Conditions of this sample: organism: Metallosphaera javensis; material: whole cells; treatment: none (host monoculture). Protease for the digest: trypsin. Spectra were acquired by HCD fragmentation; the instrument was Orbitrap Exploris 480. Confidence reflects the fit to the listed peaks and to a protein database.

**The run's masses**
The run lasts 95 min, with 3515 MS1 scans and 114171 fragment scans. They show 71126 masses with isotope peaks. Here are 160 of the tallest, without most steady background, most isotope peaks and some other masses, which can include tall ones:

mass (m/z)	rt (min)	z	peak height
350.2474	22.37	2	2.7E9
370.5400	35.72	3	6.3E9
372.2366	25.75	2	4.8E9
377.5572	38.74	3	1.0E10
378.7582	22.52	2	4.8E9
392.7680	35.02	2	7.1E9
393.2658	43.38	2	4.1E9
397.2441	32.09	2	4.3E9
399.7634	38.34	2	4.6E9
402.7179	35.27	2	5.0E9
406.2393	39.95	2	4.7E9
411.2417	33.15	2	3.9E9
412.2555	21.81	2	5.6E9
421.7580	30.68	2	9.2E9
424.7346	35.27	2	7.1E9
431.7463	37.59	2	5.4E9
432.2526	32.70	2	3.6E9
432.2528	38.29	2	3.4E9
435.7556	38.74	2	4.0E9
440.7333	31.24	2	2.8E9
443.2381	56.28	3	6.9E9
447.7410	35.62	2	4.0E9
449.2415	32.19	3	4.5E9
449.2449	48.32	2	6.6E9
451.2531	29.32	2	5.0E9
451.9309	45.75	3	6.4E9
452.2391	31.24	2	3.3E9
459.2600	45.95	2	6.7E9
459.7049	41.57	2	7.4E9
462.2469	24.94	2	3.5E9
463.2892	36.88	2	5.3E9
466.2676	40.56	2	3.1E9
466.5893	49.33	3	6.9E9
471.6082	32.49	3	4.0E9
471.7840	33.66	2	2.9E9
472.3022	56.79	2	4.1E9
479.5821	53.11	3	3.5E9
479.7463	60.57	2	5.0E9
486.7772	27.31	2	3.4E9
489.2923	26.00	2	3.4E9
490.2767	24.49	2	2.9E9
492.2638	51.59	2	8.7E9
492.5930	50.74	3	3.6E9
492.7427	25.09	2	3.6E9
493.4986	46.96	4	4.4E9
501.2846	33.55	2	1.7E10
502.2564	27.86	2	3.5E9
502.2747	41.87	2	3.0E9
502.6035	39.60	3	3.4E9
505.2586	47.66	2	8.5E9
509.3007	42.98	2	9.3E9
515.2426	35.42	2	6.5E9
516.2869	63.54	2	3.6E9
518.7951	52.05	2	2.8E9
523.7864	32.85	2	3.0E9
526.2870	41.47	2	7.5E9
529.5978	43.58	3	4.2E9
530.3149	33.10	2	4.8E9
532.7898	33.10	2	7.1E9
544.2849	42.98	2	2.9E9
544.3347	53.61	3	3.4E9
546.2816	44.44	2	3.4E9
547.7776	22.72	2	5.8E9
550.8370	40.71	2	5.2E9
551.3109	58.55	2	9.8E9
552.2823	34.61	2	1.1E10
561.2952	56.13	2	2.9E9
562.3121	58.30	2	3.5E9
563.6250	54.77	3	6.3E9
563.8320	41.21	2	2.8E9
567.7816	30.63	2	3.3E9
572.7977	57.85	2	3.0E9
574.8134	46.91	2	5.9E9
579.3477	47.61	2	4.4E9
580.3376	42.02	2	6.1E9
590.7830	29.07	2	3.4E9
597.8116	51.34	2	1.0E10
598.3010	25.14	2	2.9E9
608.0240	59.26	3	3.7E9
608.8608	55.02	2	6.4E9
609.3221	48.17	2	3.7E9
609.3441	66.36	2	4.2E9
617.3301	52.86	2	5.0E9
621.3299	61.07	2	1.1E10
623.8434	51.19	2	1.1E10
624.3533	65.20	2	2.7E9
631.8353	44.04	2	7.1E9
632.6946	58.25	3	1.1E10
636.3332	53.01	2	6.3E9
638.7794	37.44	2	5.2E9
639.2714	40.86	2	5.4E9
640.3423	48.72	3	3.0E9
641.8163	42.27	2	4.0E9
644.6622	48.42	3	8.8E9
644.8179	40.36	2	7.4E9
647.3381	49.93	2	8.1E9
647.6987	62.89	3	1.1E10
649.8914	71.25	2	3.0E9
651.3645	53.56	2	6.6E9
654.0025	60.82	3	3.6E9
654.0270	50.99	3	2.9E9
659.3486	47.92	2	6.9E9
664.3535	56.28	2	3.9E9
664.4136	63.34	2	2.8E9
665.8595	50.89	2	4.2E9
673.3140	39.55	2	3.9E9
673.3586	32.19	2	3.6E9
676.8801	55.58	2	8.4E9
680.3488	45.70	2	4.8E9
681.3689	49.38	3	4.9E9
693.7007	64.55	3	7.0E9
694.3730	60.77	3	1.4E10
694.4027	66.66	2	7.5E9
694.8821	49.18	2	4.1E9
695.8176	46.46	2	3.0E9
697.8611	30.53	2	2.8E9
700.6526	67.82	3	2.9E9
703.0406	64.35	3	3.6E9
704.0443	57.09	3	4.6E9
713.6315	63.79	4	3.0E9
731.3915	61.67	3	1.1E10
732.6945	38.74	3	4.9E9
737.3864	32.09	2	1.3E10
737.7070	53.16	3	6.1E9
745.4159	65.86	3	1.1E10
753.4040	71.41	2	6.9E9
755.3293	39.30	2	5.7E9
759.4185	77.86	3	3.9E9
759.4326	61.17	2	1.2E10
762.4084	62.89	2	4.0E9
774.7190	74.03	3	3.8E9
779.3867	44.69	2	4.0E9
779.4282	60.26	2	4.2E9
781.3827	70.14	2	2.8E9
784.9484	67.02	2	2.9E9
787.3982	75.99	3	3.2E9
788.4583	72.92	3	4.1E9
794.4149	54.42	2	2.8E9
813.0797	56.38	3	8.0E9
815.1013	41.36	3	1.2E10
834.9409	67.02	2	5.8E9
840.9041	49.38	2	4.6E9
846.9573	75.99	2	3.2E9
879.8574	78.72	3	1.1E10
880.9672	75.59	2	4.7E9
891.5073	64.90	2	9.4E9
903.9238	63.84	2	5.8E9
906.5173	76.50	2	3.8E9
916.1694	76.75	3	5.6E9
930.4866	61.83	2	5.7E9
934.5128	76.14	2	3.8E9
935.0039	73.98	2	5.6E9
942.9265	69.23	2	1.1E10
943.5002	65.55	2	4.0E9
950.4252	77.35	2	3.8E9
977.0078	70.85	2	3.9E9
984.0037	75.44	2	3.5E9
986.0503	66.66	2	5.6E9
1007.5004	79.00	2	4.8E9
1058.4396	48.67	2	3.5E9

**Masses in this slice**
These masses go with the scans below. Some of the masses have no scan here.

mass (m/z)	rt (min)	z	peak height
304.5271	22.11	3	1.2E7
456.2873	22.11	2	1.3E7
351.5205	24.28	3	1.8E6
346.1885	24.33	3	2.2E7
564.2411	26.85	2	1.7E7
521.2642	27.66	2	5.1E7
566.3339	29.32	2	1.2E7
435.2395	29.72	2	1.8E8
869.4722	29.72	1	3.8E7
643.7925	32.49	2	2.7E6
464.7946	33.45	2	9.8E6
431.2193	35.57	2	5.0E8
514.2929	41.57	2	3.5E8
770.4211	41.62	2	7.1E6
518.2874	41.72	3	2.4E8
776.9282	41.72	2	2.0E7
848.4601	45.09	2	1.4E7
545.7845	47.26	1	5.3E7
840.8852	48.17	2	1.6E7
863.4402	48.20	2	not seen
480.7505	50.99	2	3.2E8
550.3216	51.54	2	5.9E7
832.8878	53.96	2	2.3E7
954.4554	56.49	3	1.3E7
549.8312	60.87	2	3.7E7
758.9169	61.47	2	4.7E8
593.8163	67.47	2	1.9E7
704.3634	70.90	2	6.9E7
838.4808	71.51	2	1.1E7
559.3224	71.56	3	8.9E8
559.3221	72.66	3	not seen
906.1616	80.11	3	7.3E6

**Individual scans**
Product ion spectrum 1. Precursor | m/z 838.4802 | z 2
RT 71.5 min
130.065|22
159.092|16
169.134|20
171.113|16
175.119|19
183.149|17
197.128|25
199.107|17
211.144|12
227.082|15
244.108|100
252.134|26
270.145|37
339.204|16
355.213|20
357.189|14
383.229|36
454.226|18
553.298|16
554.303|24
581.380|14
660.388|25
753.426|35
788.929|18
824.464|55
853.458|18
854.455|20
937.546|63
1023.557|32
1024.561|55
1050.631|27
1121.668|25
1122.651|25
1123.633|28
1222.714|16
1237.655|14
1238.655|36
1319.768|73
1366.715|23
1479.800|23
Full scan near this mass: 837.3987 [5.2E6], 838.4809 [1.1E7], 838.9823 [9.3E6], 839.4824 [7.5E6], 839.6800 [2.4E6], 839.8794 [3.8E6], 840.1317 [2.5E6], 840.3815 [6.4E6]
Annotated peaks: 244.11 (b2), 1319.77 (y13), 937.55 (y9), 824.46 (y8), 270.15 (int PTA), 383.23 (int IPTA), 753.43 (y7), 1050.63 (y10), 252.13 (int PTA-H2O), 1121.67 (y11), 660.39 (y13^2), 183.15 (int IP-CO), 199.11 (int PT), 171.11 (int GI), 1222.71 (y12), 159.09 (immonium W), 357.19 (b3), 581.38 (y5), 211.14 (int IP)
Sequences that fit:
1) WGIPTAILAGDLLHAK (confidence 99%)

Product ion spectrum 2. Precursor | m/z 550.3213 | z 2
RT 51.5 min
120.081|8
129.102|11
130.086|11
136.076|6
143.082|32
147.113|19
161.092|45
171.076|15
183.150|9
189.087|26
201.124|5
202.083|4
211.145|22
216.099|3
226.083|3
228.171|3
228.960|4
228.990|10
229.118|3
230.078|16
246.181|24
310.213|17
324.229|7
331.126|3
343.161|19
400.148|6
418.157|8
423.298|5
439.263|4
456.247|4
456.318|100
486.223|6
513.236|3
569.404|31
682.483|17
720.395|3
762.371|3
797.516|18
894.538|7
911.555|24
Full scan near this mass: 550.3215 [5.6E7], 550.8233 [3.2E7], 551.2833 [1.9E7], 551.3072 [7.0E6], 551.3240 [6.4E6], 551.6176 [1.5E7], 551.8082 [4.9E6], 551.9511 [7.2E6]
Annotated peaks: 456.32 (y4), 161.09 (a2), 569.40 (y5), 189.09 (b2), 911.56 (y8), 246.18 (y2), 211.15 (int IP), 147.11 (y1), 343.16 (int NDL), 797.52 (y7), 310.21 (int PLV), 682.48 (y6), 230.08 (int ND), 171.08 (b2-H2O), 129.10 (y1-H2O), 130.09 (y1-NH3), 183.15 (int IP-CO), 418.16 (b4), 894.54 (y8-NH3), 324.23 (int LIP), 400.15 (b4-H2O), 201.12 (int DL-CO), 423.30 (int IPLV), 202.08 (int ND-CO), 456.25 (int NDLI), 216.10 (int TN), 513.24 (b5-H2O), 331.13 (int TND), 228.17 (y2-H2O), 229.12 (int DL)
Sequences that fit:
1) STNDLIPLVK (confidence 99%)

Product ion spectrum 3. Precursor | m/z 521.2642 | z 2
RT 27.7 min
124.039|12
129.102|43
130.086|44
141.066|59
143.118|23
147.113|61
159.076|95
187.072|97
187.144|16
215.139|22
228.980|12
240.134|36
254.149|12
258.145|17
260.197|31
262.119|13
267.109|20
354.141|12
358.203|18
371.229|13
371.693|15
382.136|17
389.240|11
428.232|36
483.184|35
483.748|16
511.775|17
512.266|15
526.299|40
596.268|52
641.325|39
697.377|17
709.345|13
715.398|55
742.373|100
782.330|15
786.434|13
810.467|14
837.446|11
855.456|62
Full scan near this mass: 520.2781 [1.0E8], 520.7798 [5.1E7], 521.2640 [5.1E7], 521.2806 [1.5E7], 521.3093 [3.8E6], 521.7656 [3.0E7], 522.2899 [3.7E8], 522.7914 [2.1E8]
Annotated peaks: 742.37 (y6), 187.07 (b2), 159.08 (a2), 855.46 (y7), 147.11 (y1), 130.09 (y1-NH3), 129.10 (y1-H2O), 526.30 (y4), 641.33 (y5), 428.23 (y7^2), 483.18 (int TDHE), 260.20 (y2), 215.14 (int LT), 267.11 (int HE), 382.14 (int DHE), 483.75 (y8-H2O^2), 187.14 (int LT-CO), 782.33 (b7), 371.69 (y6^2), 371.23 (y3-H2O), 354.14 (int TDH), 837.45 (y7-H2O), 389.24 (y3)
Sequences that fit:
1) GELTDHELK (confidence 99%)

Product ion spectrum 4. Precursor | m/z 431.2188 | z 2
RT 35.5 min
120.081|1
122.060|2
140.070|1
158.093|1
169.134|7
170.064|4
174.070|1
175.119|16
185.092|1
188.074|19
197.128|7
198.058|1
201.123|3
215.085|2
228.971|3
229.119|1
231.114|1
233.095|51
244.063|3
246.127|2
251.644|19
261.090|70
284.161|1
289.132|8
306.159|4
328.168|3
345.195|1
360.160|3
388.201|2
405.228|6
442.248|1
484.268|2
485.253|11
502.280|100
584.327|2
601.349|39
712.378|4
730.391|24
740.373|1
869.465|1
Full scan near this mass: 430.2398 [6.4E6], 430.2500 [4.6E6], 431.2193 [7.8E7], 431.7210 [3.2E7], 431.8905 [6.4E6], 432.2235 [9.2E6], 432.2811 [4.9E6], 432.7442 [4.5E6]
Annotated peaks: 502.28 (y4), 261.09 (b2), 233.10 (a2), 601.35 (y5), 730.39 (y6), 251.64 (y4^2), 175.12 (y1), 485.25 (y4-NH3), 289.13 (y2-NH3), 197.13 (int VP), 169.13 (int VP-CO), 405.23 (y3), 306.16 (y2), 712.38 (y6-H2O), 360.16 (b3), 201.12 (int EV-CO), 328.17 (int PVM), 484.27 (y4-H2O), 584.33 (y5-NH3), 388.20 (y3-NH3), 158.09 (y1-NH3), 231.11 (int VM), 229.12 (int EV)
Sequences that fit:
1) MEVPVMR (confidence 98%)

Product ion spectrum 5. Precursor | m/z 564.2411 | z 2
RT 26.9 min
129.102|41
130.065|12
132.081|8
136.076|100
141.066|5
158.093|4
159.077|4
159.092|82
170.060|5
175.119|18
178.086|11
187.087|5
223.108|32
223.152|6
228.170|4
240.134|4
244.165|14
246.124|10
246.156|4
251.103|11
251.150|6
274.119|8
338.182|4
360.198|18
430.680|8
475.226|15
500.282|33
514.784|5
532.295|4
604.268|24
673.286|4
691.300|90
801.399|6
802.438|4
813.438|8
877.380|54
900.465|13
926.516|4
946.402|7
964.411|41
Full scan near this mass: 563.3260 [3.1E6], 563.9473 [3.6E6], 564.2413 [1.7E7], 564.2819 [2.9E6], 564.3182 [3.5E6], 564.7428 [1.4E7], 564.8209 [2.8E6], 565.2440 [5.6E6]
Annotated peaks: 136.08 (immonium Y), 691.30 (y6), 159.09 (immonium W), 877.38 (y7), 964.41 (y8), 223.11 (a2), 604.27 (y5), 360.20 (y3), 175.12 (y1), 475.23 (y4), 251.10 (b2), 246.12 (int SW-CO), 274.12 (int SW), 430.68 (y7-NH3^2), 946.40 (y8-H2O), 158.09 (y1-NH3), 246.16 (y2), 673.29 (y6-H2O)
Sequences that fit:
1) YSWSEDNAR (confidence 99%)

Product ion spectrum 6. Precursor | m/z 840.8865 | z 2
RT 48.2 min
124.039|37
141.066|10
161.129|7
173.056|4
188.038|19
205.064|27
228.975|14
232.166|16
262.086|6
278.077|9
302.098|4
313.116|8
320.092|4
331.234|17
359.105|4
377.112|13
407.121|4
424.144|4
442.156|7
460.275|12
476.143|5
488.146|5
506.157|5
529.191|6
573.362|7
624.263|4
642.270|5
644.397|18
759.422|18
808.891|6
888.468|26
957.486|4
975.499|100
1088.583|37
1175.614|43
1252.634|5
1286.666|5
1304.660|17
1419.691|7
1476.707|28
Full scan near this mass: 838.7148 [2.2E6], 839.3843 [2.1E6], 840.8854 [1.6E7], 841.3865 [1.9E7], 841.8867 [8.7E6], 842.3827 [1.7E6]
Annotated peaks: none
Sequences that fit: unknown

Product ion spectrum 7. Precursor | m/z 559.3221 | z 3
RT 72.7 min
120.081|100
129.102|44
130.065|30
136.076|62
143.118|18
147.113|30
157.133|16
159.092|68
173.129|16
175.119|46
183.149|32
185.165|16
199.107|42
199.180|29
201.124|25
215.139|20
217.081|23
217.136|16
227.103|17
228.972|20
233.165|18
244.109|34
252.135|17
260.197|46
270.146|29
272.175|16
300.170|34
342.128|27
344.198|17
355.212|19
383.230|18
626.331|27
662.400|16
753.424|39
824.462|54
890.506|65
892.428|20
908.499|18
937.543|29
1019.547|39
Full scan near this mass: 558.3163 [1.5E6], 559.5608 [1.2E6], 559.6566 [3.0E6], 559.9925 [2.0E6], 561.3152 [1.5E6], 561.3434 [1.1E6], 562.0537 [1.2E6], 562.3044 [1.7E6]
Same neutral mass as scan 1, at another charge. Shared peaks include that scan's b2, y7, y8 and y9.
Annotated peaks: 159.09 (immonium W), 824.46 (y8), 129.10 (y1-H2O), 753.42 (y7), 244.11 (b2), 147.11 (y1), 937.54 (y9), 270.15 (int PTA), 626.33 (b6), 201.12 (y2-NH3), 355.21 (y3), 383.23 (int IPTA), 252.14 (int PTA-H2O)
Sequences that fit:
1) WGIPTAILAGDLLHAK (confidence 90%)

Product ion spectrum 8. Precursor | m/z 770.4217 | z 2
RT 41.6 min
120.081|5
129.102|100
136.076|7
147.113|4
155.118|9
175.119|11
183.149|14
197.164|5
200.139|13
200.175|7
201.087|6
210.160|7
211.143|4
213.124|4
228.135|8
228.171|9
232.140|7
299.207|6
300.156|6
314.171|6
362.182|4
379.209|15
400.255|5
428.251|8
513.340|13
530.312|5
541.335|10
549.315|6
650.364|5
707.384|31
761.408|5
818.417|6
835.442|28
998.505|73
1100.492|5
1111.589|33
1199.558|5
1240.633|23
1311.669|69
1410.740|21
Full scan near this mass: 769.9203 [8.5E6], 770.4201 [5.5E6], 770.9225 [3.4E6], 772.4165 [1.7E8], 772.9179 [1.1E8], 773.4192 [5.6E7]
Annotated peaks: 998.51 (y9), 1311.67 (y12), 1111.59 (y10), 707.38 (y7), 835.44 (y8), 1240.63 (y11), 1410.74 (y13), 379.21 (y3), 513.34 (a5), 175.12 (y1), 541.34 (b5), 228.17 (b2), 428.25 (b4), 210.16 (b2-H2O), 232.14 (y2), 200.18 (a2), 136.08 (immonium Y), 314.17 (int AEI), 299.21 (b3), 549.32 (y5), 818.42 (y8-NH3), 201.09 (int AE), 300.16 (int VAE), 400.26 (a4), 650.36 (y6), 761.41 (parent-NH3^2), 120.08 (immonium F), 211.14 (b2-NH3), 362.18 (y3-NH3)
Sequences that fit:
1) KVAEIYQGTGIFGR selected as M+1 (confidence 99%)

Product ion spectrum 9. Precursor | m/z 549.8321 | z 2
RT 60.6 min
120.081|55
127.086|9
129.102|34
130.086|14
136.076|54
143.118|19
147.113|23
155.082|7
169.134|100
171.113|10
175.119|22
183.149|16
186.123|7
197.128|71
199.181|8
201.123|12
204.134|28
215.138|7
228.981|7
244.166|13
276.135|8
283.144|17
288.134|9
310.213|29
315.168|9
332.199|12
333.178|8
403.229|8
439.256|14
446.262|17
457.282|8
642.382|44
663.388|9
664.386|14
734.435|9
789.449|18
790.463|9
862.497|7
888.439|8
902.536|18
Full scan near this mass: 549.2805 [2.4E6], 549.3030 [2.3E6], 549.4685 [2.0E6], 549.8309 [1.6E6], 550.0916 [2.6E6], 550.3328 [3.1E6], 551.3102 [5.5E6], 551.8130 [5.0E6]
Annotated peaks: 169.13 (a2), 197.13 (b2), 120.08 (immonium F), 642.38 (y6), 129.10 (y1-H2O), 310.21 (b3), 204.13 (y2), 147.11 (y1), 789.45 (y7), 902.54 (y8), 446.26 (y4), 130.09 (y1-NH3), 439.26 (int PVLE), 315.17 (y3-H2O), 333.18 (y3), 457.28 (b4), 186.12 (y2-H2O)
Sequences that fit:
1) PVLFPVLEGK (confidence 99%)

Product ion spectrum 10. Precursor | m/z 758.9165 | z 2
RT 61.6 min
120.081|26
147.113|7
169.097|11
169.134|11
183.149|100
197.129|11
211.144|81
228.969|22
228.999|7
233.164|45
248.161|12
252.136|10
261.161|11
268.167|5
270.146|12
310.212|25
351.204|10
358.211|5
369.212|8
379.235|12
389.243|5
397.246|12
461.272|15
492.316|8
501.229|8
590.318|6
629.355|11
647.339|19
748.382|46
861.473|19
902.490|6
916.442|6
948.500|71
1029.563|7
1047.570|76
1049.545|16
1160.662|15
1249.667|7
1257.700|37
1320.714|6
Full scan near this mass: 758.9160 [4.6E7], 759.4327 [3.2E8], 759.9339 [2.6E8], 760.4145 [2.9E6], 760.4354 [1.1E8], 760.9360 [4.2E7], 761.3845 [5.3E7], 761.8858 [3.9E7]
Annotated peaks: 120.08 (immonium F), 1049.55 (y9), 197.13 (b2), 169.13 (a2), 351.20 (b4-H2O), 369.21 (b4), 1249.67 (y11), 147.11 (y1), 902.49 (y8), 916.44 (b9), 1320.71 (y12), 389.24 (y3), 268.17 (b3)
Sequences that fit:
1) VPATVFADDVLIEK (confidence 99%)
Probably co-isolated: FIPIVSITGENVTK (2+, m/z 759.43): 248.16 (y2), 261.16 (b2), 358.21 (b3), 461.27 (y4), 590.32 (y5), 647.34 (y6), 748.38 (y7), 861.47 (y8), 948.50 (y9), 1047.57 (y10), 1257.70 (y12)

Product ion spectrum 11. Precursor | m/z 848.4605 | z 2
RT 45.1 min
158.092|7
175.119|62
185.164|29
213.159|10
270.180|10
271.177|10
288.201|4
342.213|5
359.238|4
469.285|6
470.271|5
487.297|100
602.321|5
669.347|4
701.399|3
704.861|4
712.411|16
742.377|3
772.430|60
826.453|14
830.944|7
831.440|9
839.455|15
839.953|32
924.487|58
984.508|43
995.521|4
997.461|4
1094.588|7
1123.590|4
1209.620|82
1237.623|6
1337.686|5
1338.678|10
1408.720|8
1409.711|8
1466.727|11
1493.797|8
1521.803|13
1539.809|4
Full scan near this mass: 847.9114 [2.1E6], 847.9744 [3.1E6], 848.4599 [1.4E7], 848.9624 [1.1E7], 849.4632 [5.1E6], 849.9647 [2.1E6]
Annotated peaks: 487.30 (y4), 1209.62 (b12), 175.12 (y1), 772.43 (y7), 924.49 (b9), 984.51 (y9), 839.95 (parent-NH3^2), 185.16 (a2), 712.41 (b7), 839.46 (parent-H2O^2), 1521.80 (b15), 1466.73 (y14-NH3), 1338.68 (y12-NH3), 213.16 (b2), 270.18 (b3), 271.18 (y2-NH3), 1493.80 (a15), 1409.71 (y13-NH3), 1408.72 (b14), 158.09 (y1-NH3), 1094.59 (b11), 1237.62 (y11-NH3), 469.29 (y4-H2O), 1337.69 (b13), 602.32 (y5), 470.27 (y4-NH3), 342.21 (y3-NH3), 359.24 (y3), 704.86 (b14^2), 995.52 (b10), 1123.59 (y10-NH3), 288.20 (y2), 669.35 (b13^2), 742.38 (y14^2), 701.40 (y6)
Sequences that fit:
1) VIGATNRPDAVDQALR (confidence 99%)

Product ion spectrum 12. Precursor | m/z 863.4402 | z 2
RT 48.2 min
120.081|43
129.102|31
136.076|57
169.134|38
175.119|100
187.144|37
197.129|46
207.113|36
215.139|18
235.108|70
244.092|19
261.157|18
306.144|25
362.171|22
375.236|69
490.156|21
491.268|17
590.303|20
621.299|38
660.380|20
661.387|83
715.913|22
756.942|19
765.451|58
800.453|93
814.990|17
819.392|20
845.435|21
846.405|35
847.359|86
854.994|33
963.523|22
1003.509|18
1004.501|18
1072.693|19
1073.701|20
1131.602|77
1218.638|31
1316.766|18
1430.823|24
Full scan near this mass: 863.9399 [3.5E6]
Annotated peaks: 800.45 (y7), 1131.60 (y10), 235.11 (b2), 136.08 (immonium Y), 207.11 (a2), 129.10 (y1-H2O), 1218.64 (y11), 306.14 (b3), 963.52 (y8), 590.30 (y5), 261.16 (y2)
Sequences that fit:
1) YAATTSPAYPLDTLNK (confidence 99%)

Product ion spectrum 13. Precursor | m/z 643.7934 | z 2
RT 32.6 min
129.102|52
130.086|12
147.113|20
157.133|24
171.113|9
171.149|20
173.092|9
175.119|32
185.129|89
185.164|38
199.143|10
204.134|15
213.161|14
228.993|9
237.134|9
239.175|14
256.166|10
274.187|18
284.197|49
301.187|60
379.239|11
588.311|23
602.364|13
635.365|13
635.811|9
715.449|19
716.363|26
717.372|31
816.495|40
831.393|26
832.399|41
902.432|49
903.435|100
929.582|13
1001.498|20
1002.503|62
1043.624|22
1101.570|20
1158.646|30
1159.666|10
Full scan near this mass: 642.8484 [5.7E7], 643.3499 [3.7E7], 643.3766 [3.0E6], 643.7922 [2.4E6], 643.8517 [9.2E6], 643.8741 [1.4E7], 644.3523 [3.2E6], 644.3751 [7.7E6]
Annotated peaks: none
Sequences that fit: unidentified
Some peaks fit a peptide that may have been co-isolated: LAVVADQGGAEVR (2+, m/z 642.85): 175.12 (y1), 185.13 (b2), 274.19 (y2), 284.20 (b3), 588.31 (y6), 831.39 (y8), 902.43 (y9), 1001.50 (y10)

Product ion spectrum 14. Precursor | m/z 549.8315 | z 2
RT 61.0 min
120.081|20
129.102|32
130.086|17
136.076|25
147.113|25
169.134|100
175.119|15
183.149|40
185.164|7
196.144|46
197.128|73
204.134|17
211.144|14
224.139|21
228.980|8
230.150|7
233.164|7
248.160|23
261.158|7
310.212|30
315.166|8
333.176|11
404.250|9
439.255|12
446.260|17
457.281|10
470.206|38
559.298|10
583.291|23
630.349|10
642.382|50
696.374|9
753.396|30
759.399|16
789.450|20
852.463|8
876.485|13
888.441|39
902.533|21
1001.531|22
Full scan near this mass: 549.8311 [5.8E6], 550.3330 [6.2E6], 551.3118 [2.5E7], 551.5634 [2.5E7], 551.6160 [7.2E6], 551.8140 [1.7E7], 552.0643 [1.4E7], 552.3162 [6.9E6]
Same precursor as scan 9 and at about the same time. The peaks in common include that scan's b4, y1, y2, y3, y4, y6, y7 and y8.
Annotated peaks: 169.13 (a2), 197.13 (b2), 642.38 (y6), 129.10 (y1-H2O), 310.21 (b3), 147.11 (y1), 902.53 (y8), 789.45 (y7), 120.08 (immonium F), 130.09 (y1-NH3), 204.13 (y2), 446.26 (y4), 439.26 (int PVLE), 333.18 (y3), 457.28 (b4), 315.17 (y3-H2O), 261.16 (int LF), 233.16 (int LF-CO)
Sequences that fit:
1) PVLFPVLEGK (confidence 99%)

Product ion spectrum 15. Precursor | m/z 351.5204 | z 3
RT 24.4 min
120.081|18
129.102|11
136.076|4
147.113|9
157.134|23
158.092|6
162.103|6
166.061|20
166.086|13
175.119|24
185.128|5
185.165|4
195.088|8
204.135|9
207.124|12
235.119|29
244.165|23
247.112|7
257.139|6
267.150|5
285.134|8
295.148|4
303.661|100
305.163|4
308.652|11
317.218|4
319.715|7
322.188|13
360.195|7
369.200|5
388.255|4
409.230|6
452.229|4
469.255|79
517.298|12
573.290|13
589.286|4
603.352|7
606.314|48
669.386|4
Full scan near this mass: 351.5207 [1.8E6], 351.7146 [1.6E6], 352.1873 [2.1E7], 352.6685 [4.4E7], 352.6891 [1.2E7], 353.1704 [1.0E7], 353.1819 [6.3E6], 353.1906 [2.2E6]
Annotated peaks: 175.12 (y1), 120.08 (immonium F), 247.11 (b2), 158.09 (y1-NH3), 409.23 (y3), 669.39 (y5), 295.15 (y2-NH3)
Sequences that fit:
1) VM[+15.9949]HIFPHR (confidence 90%)

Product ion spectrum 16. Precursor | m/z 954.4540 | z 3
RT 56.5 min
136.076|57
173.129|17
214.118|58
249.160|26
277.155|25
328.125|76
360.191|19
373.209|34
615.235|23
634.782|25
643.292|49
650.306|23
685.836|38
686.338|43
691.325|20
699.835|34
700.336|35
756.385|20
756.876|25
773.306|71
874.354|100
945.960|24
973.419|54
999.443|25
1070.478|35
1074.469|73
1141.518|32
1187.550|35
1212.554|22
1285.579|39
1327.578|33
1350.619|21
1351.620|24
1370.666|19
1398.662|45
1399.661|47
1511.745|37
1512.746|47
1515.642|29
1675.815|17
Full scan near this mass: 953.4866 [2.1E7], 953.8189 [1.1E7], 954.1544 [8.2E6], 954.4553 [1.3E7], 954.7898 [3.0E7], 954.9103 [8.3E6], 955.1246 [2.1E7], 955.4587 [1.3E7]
Annotated peaks: 874.35 (y9), 328.13 (y3), 1074.47 (y11), 773.31 (y8), 214.12 (b2), 136.08 (immonium Y), 973.42 (y10), 643.29 (b12^2), 1512.75 (b14 M+1), 1399.66 (b13 M+1), 1398.66 (b13), 1285.58 (b12), 1511.75 (b14), 700.34 (b13^2 M+1), 1187.55 (y12), 699.84 (b13^2), 249.16 (int LY-CO), 277.16 (int LY), 634.78 (b12-NH3^2), 1351.62 (y13 M+1), 615.24 (y6), 1350.62 (y13), 691.33 (b13-NH3^2), 1370.67 (a13)
Sequences that fit:
1) VNVNTGDREDQGILYLTVTGTSAEHGD (confidence 90%)

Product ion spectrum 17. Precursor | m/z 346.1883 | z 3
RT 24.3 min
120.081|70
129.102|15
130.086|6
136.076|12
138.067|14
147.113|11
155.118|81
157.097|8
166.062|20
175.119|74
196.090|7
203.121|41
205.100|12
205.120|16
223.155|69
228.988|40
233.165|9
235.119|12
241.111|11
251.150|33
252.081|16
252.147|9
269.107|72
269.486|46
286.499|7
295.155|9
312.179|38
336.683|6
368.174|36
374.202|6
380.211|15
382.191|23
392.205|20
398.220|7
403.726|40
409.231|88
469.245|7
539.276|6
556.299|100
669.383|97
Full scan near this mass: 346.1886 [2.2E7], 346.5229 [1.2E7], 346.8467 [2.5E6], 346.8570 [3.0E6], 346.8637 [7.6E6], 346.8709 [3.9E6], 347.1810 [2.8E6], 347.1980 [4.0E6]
Compared with scan 15, this peptide measures about 16.00 Da lighter. The peaks in common include scan 15's y1, y3 and y5.
Annotated peaks: 556.30 (y4), 669.38 (y5), 409.23 (y3), 175.12 (y1), 269.11 (int MH), 120.08 (immonium F), 223.16 (int HI-CO), 269.49 (y6^3), 203.12 (a2), 403.73 (y6^2), 312.18 (y2), 368.17 (b3), 251.15 (int HI), 382.19 (int MHI), 392.21 (y3-NH3), 205.12 (y3^2), 235.12 (int PH), 241.11 (int MH-CO), 295.16 (y2-NH3), 469.25 (y7^2), 398.22 (int HIF), 539.28 (y4-NH3)
Sequences that fit:
1) VMHIFPHR (confidence 99%)

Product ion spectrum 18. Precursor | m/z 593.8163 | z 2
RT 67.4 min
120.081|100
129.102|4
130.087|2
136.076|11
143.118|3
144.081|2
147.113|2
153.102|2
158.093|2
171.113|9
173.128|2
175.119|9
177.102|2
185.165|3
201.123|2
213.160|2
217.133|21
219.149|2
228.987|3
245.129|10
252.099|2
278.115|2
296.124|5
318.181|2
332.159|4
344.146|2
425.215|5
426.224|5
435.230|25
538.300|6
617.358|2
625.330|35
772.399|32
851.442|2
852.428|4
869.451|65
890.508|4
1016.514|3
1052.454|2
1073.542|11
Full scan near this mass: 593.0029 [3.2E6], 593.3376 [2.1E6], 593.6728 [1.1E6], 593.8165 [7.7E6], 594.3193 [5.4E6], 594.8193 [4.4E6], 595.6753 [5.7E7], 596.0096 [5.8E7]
Annotated peaks: 120.08 (immonium F), 869.45 (y7), 625.33 (y5), 772.40 (y6), 435.23 (y7^2), 217.13 (int FP-CO), 1073.54 (y9), 136.08 (immonium Y), 245.13 (int FP), 175.12 (y1), 171.11 (b2), 538.30 (y4), 425.22 (y3), 426.22 (y7-H2O^2), 332.16 (int PFS), 852.43 (y7-NH3), 1016.51 (y8), 143.12 (a2), 318.18 (b3), 201.12 (int SL), 173.13 (int SL-CO), 158.09 (y1-NH3), 153.10 (b2-H2O), 851.44 (y7-H2O)
Sequences that fit:
1) LGFPFSLSYR (confidence 99%)

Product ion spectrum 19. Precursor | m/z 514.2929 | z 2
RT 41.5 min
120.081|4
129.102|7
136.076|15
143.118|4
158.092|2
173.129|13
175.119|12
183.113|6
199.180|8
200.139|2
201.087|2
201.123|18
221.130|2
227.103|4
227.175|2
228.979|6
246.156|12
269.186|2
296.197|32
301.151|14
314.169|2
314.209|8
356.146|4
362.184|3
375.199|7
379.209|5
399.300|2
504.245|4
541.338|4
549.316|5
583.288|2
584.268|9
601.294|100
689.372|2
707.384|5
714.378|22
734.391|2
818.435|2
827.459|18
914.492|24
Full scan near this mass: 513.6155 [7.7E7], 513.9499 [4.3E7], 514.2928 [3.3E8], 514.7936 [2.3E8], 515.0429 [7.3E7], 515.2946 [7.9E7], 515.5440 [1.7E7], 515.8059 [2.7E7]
Annotated peaks: none
Sequences that fit: unidentified

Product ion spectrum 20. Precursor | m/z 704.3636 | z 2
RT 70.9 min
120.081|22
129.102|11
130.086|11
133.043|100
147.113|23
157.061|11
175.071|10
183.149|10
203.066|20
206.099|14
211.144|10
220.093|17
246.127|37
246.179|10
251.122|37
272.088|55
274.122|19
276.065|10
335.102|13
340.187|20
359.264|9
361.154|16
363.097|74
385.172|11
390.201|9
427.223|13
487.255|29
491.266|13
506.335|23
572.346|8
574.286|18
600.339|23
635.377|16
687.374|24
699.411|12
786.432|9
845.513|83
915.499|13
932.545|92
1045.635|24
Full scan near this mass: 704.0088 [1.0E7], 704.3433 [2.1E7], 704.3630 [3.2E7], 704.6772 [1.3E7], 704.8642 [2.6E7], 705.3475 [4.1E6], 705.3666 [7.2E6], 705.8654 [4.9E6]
Annotated peaks: 133.04 (immonium C(cam)), 932.55 (y8), 845.51 (y7), 363.10 (b3), 246.13 (int C[+57.0215]L-CO), 487.26 (int PIEF), 1045.64 (y9), 600.34 (int PIEFL), 506.34 (y4), 147.11 (y1), 120.08 (immonium F), 340.19 (int PIE), 203.07 (b2), 274.12 (int C[+57.0215]L), 635.38 (y5), 361.15 (int C[+57.0215]LS), 335.10 (a3), 699.41 (int PIEFLV), 129.10 (y1-H2O), 130.09 (y1-NH3), 211.14 (int PI), 246.18 (y2), 183.15 (int PI-CO), 276.07 (int DC[+57.0215]), 175.07 (a2), 390.20 (int IEF), 359.26 (y3)
Sequences that fit:
1) SDC[+57.0215]LSPIEFLVK (confidence 99%)

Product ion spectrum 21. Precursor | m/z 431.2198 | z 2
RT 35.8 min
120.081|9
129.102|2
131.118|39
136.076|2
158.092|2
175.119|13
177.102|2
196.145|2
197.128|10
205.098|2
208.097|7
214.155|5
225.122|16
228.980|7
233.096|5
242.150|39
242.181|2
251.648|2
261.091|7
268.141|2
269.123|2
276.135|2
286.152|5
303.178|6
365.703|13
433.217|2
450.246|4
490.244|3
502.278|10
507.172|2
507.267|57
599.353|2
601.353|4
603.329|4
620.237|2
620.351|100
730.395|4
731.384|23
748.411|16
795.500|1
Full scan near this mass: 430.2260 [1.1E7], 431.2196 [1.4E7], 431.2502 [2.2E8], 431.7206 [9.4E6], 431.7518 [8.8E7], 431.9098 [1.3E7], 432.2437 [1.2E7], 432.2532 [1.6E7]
Annotated peaks: 365.70 (y6^2), 175.12 (y1), 502.28 (y4), 261.09 (b2), 233.10 (a2), 601.35 (y5), 730.40 (y6), 158.09 (y1-NH3), 251.65 (y4^2)
Sequences that fit:
1) MEVPVMR (confidence 45%)

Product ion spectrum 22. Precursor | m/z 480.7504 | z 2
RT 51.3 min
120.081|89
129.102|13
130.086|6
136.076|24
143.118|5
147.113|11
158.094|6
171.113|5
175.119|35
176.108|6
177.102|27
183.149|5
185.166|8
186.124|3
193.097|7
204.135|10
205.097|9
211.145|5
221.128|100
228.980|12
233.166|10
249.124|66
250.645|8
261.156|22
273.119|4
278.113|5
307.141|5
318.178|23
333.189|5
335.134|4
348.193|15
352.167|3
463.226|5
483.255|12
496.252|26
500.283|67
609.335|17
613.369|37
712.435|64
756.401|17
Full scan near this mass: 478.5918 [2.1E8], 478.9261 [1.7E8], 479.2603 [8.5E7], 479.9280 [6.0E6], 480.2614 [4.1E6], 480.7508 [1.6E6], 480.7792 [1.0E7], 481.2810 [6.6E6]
Annotated peaks: 120.08 (immonium F), 175.12 (y1), 177.10 (a2), 496.25 (y4), 136.08 (immonium Y), 609.34 (y5), 756.40 (y6), 205.10 (b2), 158.09 (y1-NH3), 333.19 (y3), 352.17 (b3)
Sequences that fit:
1) GFFLYTGR (confidence 99%)
Probably co-isolated: TFVIPIDR (2+, m/z 480.78): 249.12 (b2), 348.19 (b3), 500.28 (y4), 613.37 (y5), 712.44 (y6)

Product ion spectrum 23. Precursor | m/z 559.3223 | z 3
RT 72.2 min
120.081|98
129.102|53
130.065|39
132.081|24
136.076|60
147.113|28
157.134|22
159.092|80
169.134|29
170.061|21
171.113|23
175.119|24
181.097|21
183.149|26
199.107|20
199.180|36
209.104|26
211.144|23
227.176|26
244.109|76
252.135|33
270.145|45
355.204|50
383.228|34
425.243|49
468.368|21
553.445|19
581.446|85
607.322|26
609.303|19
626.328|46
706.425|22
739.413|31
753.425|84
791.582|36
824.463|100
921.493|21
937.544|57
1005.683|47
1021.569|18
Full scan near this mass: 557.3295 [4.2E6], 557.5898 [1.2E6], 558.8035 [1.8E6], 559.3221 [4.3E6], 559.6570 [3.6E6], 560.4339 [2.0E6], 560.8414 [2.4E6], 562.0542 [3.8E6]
The same precursor as scan 7 and at about the same time. Recurring here: scan 7's b2, b6, y1, y3, y7, y8 and y9.
Annotated peaks: 824.46 (y8), 753.43 (y7), 159.09 (immonium W), 244.11 (b2), 937.54 (y9), 129.10 (y1-H2O), 355.20 (y3), 626.33 (b6), 270.15 (int PTA), 383.23 (int IPTA), 252.14 (int PTA-H2O), 739.41 (b7), 147.11 (y1)
Sequences that fit:
1) WGIPTAILAGDLLHAK (confidence 90%)

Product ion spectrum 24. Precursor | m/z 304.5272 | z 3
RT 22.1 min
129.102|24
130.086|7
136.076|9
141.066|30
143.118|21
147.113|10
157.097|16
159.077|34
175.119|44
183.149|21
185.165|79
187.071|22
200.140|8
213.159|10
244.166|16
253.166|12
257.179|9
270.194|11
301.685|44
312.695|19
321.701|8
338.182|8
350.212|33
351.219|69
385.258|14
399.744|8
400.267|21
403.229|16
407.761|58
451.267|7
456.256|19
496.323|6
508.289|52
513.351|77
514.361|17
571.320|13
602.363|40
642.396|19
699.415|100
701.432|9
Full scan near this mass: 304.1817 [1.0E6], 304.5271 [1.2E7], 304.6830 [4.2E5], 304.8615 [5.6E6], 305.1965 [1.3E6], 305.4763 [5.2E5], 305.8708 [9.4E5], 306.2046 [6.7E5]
Annotated peaks: 699.42 (y6), 185.17 (a2), 513.35 (y4), 159.08 (int GE-CO), 350.21 (y6^2), 129.10 (y1-H2O), 187.07 (int GE), 400.27 (y3), 312.70 (y5-H2O^2), 456.26 (int GELR), 642.40 (y5), 244.17 (y2), 157.10 (int VG), 270.19 (int LR), 147.11 (y1), 213.16 (b2), 257.18 (y4^2), 321.70 (y5^2), 399.74 (y7^2), 130.09 (y1-NH3), 496.32 (y4-NH3)
Sequences that fit:
1) LVGELRPK (confidence 99%)

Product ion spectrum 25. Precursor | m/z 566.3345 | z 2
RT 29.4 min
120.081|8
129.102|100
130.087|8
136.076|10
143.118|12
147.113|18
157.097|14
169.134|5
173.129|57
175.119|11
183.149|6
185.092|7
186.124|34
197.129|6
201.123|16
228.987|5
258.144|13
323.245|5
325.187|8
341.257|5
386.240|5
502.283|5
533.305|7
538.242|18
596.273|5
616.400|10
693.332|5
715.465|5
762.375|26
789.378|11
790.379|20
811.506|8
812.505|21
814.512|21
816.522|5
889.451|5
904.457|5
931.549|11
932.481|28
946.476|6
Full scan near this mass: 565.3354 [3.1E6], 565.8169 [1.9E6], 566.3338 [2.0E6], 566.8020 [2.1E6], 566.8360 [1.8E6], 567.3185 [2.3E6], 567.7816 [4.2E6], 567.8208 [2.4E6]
Annotated peaks: 129.10 (y1-H2O), 173.13 (a2), 147.11 (y1), 201.12 (b2), 258.14 (y2-H2O), 931.55 (y8), 616.40 (y5), 130.09 (y1-NH3), 816.52 (y7), 341.26 (int LVK), 715.47 (y6), 386.24 (y3-H2O)
Sequences that fit:
1) SLDTVLVKD[+14.0157]K (confidence 70%)
2) SLDTVLVK[+14.0157]DK (confidence 20%)
The peaks do not settle the modification site.

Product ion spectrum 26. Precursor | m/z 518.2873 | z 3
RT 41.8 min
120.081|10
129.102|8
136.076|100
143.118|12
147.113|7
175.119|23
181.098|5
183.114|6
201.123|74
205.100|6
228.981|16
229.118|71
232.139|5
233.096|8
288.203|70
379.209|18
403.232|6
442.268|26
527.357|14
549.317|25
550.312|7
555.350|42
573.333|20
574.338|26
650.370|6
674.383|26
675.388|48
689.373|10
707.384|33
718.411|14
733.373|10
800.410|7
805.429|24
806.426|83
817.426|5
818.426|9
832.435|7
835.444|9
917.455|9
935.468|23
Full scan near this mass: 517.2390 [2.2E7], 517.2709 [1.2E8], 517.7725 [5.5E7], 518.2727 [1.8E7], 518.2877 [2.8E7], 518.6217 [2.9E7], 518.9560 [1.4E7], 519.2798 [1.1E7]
Annotated peaks: 136.08 (immonium Y), 555.35 (b5), 707.38 (y7), 442.27 (b4), 549.32 (y5), 175.12 (y1), 379.21 (y3), 718.41 (b6), 527.36 (a5), 689.37 (y7-H2O), 120.08 (immonium F), 818.43 (y8-NH3), 835.44 (y8), 650.37 (y6), 232.14 (y2), 817.43 (y8-H2O)
Sequences that fit:
1) K[+14.0157]VAEIYQGTGIFGR (confidence 80%)
2) KVAE[+14.0157]IYQGTGIFGR (confidence 10%)
The peaks do not settle the modification site.

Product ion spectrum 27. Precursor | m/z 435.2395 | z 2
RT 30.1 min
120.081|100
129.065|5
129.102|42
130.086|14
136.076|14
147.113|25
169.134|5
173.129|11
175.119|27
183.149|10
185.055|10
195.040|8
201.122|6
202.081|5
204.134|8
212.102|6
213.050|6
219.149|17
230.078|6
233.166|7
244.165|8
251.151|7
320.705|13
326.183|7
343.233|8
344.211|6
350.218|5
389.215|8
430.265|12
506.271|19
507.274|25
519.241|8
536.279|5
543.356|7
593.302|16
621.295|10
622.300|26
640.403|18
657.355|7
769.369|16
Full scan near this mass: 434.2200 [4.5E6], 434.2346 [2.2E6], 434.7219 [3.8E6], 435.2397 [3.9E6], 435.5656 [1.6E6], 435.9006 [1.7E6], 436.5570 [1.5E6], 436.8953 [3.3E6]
Annotated peaks: 129.10 (y1-H2O), 147.11 (y1), 640.40 (y6), 130.09 (y1-NH3), 320.71 (y6^2), 430.27 (y4), 343.23 (y3), 543.36 (y5), 230.08 (b2), 213.05 (b2-NH3), 202.08 (a2)
Sequences that fit:
1) DNPLSPVK (confidence 99%)

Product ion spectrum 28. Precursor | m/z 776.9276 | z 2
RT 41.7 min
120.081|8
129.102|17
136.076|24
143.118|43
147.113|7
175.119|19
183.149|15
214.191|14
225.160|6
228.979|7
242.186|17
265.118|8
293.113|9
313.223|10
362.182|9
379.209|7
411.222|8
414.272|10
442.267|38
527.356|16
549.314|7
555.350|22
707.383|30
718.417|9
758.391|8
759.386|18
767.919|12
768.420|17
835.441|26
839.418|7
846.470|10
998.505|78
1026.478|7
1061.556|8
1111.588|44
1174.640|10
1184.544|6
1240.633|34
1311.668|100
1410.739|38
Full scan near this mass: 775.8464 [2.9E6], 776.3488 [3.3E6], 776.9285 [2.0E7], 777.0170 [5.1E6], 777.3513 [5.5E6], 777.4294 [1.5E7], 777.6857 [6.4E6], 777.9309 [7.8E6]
Annotated peaks: 1311.67 (y12), 998.51 (y9), 1111.59 (y10), 442.27 (b4), 1410.74 (y13), 1240.63 (y11), 707.38 (y7), 835.44 (y8), 136.08 (immonium Y), 555.35 (b5), 175.12 (y1), 768.42 (parent-NH3^2), 242.19 (b2), 527.36 (a5), 214.19 (a2), 767.92 (parent-H2O^2), 414.27 (a4), 846.47 (b7), 313.22 (b3), 1174.64 (b11), 362.18 (y3-NH3), 718.42 (b6), 1061.56 (b10), 120.08 (immonium F), 379.21 (y3), 549.31 (y5), 225.16 (b2-NH3)
Sequences that fit:
1) K[+14.0157]VAEIYQGTGIFGR (confidence 90%)

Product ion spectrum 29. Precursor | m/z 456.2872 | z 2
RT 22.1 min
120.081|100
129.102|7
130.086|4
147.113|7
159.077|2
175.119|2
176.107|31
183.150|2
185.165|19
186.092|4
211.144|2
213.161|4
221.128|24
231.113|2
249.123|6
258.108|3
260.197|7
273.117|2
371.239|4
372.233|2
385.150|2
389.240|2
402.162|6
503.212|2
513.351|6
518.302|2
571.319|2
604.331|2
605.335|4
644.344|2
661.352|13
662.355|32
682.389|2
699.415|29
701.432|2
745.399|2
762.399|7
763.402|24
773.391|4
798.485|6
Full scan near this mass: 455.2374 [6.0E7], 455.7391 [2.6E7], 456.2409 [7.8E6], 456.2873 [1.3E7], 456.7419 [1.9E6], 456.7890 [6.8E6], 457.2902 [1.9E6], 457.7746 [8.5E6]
Same neutral mass as scan 24, at another charge and at about the same time. The peaks in common include scan 24's b2, y1, y4 and y6.
Annotated peaks: 699.42 (y6), 185.17 (a2), 147.11 (y1), 129.10 (y1-H2O), 798.49 (y7), 513.35 (y4), 130.09 (y1-NH3), 213.16 (b2), 682.39 (y6-NH3)
Sequences that fit:
1) LVGELRPK (confidence 95%)
Probably co-isolated: FTGSQELK (2+, m/z 455.24): 249.12 (b2), 260.20 (y2), 389.24 (y3), 604.33 (y5), 661.35 (y6), 762.40 (y7)

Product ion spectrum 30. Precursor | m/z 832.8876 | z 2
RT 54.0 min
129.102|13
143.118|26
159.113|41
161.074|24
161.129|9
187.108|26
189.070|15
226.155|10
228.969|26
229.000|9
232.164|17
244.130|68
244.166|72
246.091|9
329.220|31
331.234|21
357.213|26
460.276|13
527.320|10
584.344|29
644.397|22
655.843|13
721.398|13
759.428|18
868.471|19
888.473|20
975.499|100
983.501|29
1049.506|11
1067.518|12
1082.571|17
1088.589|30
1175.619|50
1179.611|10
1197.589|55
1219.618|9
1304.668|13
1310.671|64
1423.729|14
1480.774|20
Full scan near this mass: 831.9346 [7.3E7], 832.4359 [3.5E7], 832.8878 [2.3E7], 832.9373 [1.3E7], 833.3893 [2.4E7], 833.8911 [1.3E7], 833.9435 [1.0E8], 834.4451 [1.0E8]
Annotated peaks: none
Sequences that fit: not identified

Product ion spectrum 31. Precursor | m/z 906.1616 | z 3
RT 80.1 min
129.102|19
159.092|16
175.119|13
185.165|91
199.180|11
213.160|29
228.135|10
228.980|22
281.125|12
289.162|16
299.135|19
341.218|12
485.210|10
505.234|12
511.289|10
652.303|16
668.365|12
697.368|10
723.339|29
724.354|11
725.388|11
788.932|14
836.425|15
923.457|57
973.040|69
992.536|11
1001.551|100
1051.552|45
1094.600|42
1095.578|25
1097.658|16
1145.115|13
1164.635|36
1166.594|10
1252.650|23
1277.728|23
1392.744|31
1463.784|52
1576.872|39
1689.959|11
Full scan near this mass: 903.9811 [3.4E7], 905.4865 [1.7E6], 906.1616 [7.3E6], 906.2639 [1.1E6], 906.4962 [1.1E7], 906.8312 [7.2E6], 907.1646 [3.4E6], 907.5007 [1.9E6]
Annotated peaks: 1001.55 (y19^2), 185.17 (a2), 973.04 (y18^2), 923.46 (y8), 1463.78 (y13), 1051.55 (y9), 1094.60 (y20^2), 1576.87 (y14), 1164.64 (y10), 1392.74 (y12), 723.34 (y6), 213.16 (b2), 1277.73 (y11), 1252.65 (y24^2), 652.30 (y5), 289.16 (y2), 159.09 (immonium W), 836.43 (y7), 788.93 (y14^2), 175.12 (y1), 1145.12 (y21^2), 505.23 (y4), 1689.96 (y15), 992.54 (y19-H2O^2), 228.14 (int IGG), 511.29 (b6-H2O), 697.37 (b7-H2O)
Sequences that fit:
1) VIGGTTWGPGTIIADIIKSIAFSENR (confidence 99%)

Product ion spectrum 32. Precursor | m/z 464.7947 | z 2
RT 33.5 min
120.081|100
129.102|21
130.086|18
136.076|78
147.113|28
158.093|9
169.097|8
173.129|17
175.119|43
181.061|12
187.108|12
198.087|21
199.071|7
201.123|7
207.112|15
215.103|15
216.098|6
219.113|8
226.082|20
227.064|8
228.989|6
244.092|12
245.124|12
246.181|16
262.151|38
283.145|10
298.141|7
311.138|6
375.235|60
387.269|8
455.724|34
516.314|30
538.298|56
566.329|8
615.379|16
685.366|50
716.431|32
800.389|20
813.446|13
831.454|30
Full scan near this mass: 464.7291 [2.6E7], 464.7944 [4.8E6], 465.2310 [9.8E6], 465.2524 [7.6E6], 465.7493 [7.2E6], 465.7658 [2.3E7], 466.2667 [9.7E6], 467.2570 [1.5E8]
Annotated peaks: 147.11 (y1), 129.10 (y1-H2O), 198.09 (b2-H2O), 130.09 (y1-NH3), 246.18 (y2), 566.33 (b6-H2O), 199.07 (b2-NH3), 216.10 (b2)
Sequences that fit:
1) QSAAILVVK (confidence 30%)
2) QSAAIIVVK (confidence 30%)
Mass alone cannot separate the I and L versions.
Probably co-isolated: QDFYLSR (2+, m/z 464.73): 175.12 (y1), 244.09 (b2), 262.15 (y2), 375.24 (y3), 538.30 (y4), 685.37 (y5), 800.39 (y6)

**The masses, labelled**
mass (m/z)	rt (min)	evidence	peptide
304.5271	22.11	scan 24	LVGELRPK
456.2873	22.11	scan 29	LVGELRPK
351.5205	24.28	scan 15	VM[+15.9949]HIFPHR
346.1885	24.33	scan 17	VMHIFPHR
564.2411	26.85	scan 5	YSWSEDNAR
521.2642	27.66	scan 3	GELTDHELK
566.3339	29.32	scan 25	SLDTVLVKD[+14.0157]K (site uncertain)
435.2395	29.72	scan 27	DNPLSPVK
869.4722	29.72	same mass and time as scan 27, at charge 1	DNPLSPVK
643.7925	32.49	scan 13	unknown
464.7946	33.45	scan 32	QSAAILVVK (only a guess)
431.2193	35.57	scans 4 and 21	MEVPVMR
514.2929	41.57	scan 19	unknown
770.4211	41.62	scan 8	KVAEIYQGTGIFGR selected as M+1
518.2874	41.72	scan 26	K[+14.0157]VAEIYQGTGIFGR (site uncertain)
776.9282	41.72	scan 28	K[+14.0157]VAEIYQGTGIFGR
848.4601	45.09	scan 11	VIGATNRPDAVDQALR
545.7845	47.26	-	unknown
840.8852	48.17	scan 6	unknown
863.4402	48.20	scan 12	YAATTSPAYPLDTLNK
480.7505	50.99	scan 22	GFFLYTGR
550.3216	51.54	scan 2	STNDLIPLVK
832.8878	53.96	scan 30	unknown
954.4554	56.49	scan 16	VNVNTGDREDQGILYLTVTGTSAEHGD
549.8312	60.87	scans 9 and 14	PVLFPVLEGK
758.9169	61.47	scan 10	VPATVFADDVLIEK
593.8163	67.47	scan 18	LGFPFSLSYR
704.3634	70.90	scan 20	SDC[+57.0215]LSPIEFLVK
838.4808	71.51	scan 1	WGIPTAILAGDLLHAK
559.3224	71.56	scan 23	WGIPTAILAGDLLHAK
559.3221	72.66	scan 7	WGIPTAILAGDLLHAK
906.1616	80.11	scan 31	VIGGTTWGPGTIIADIIKSIAFSENR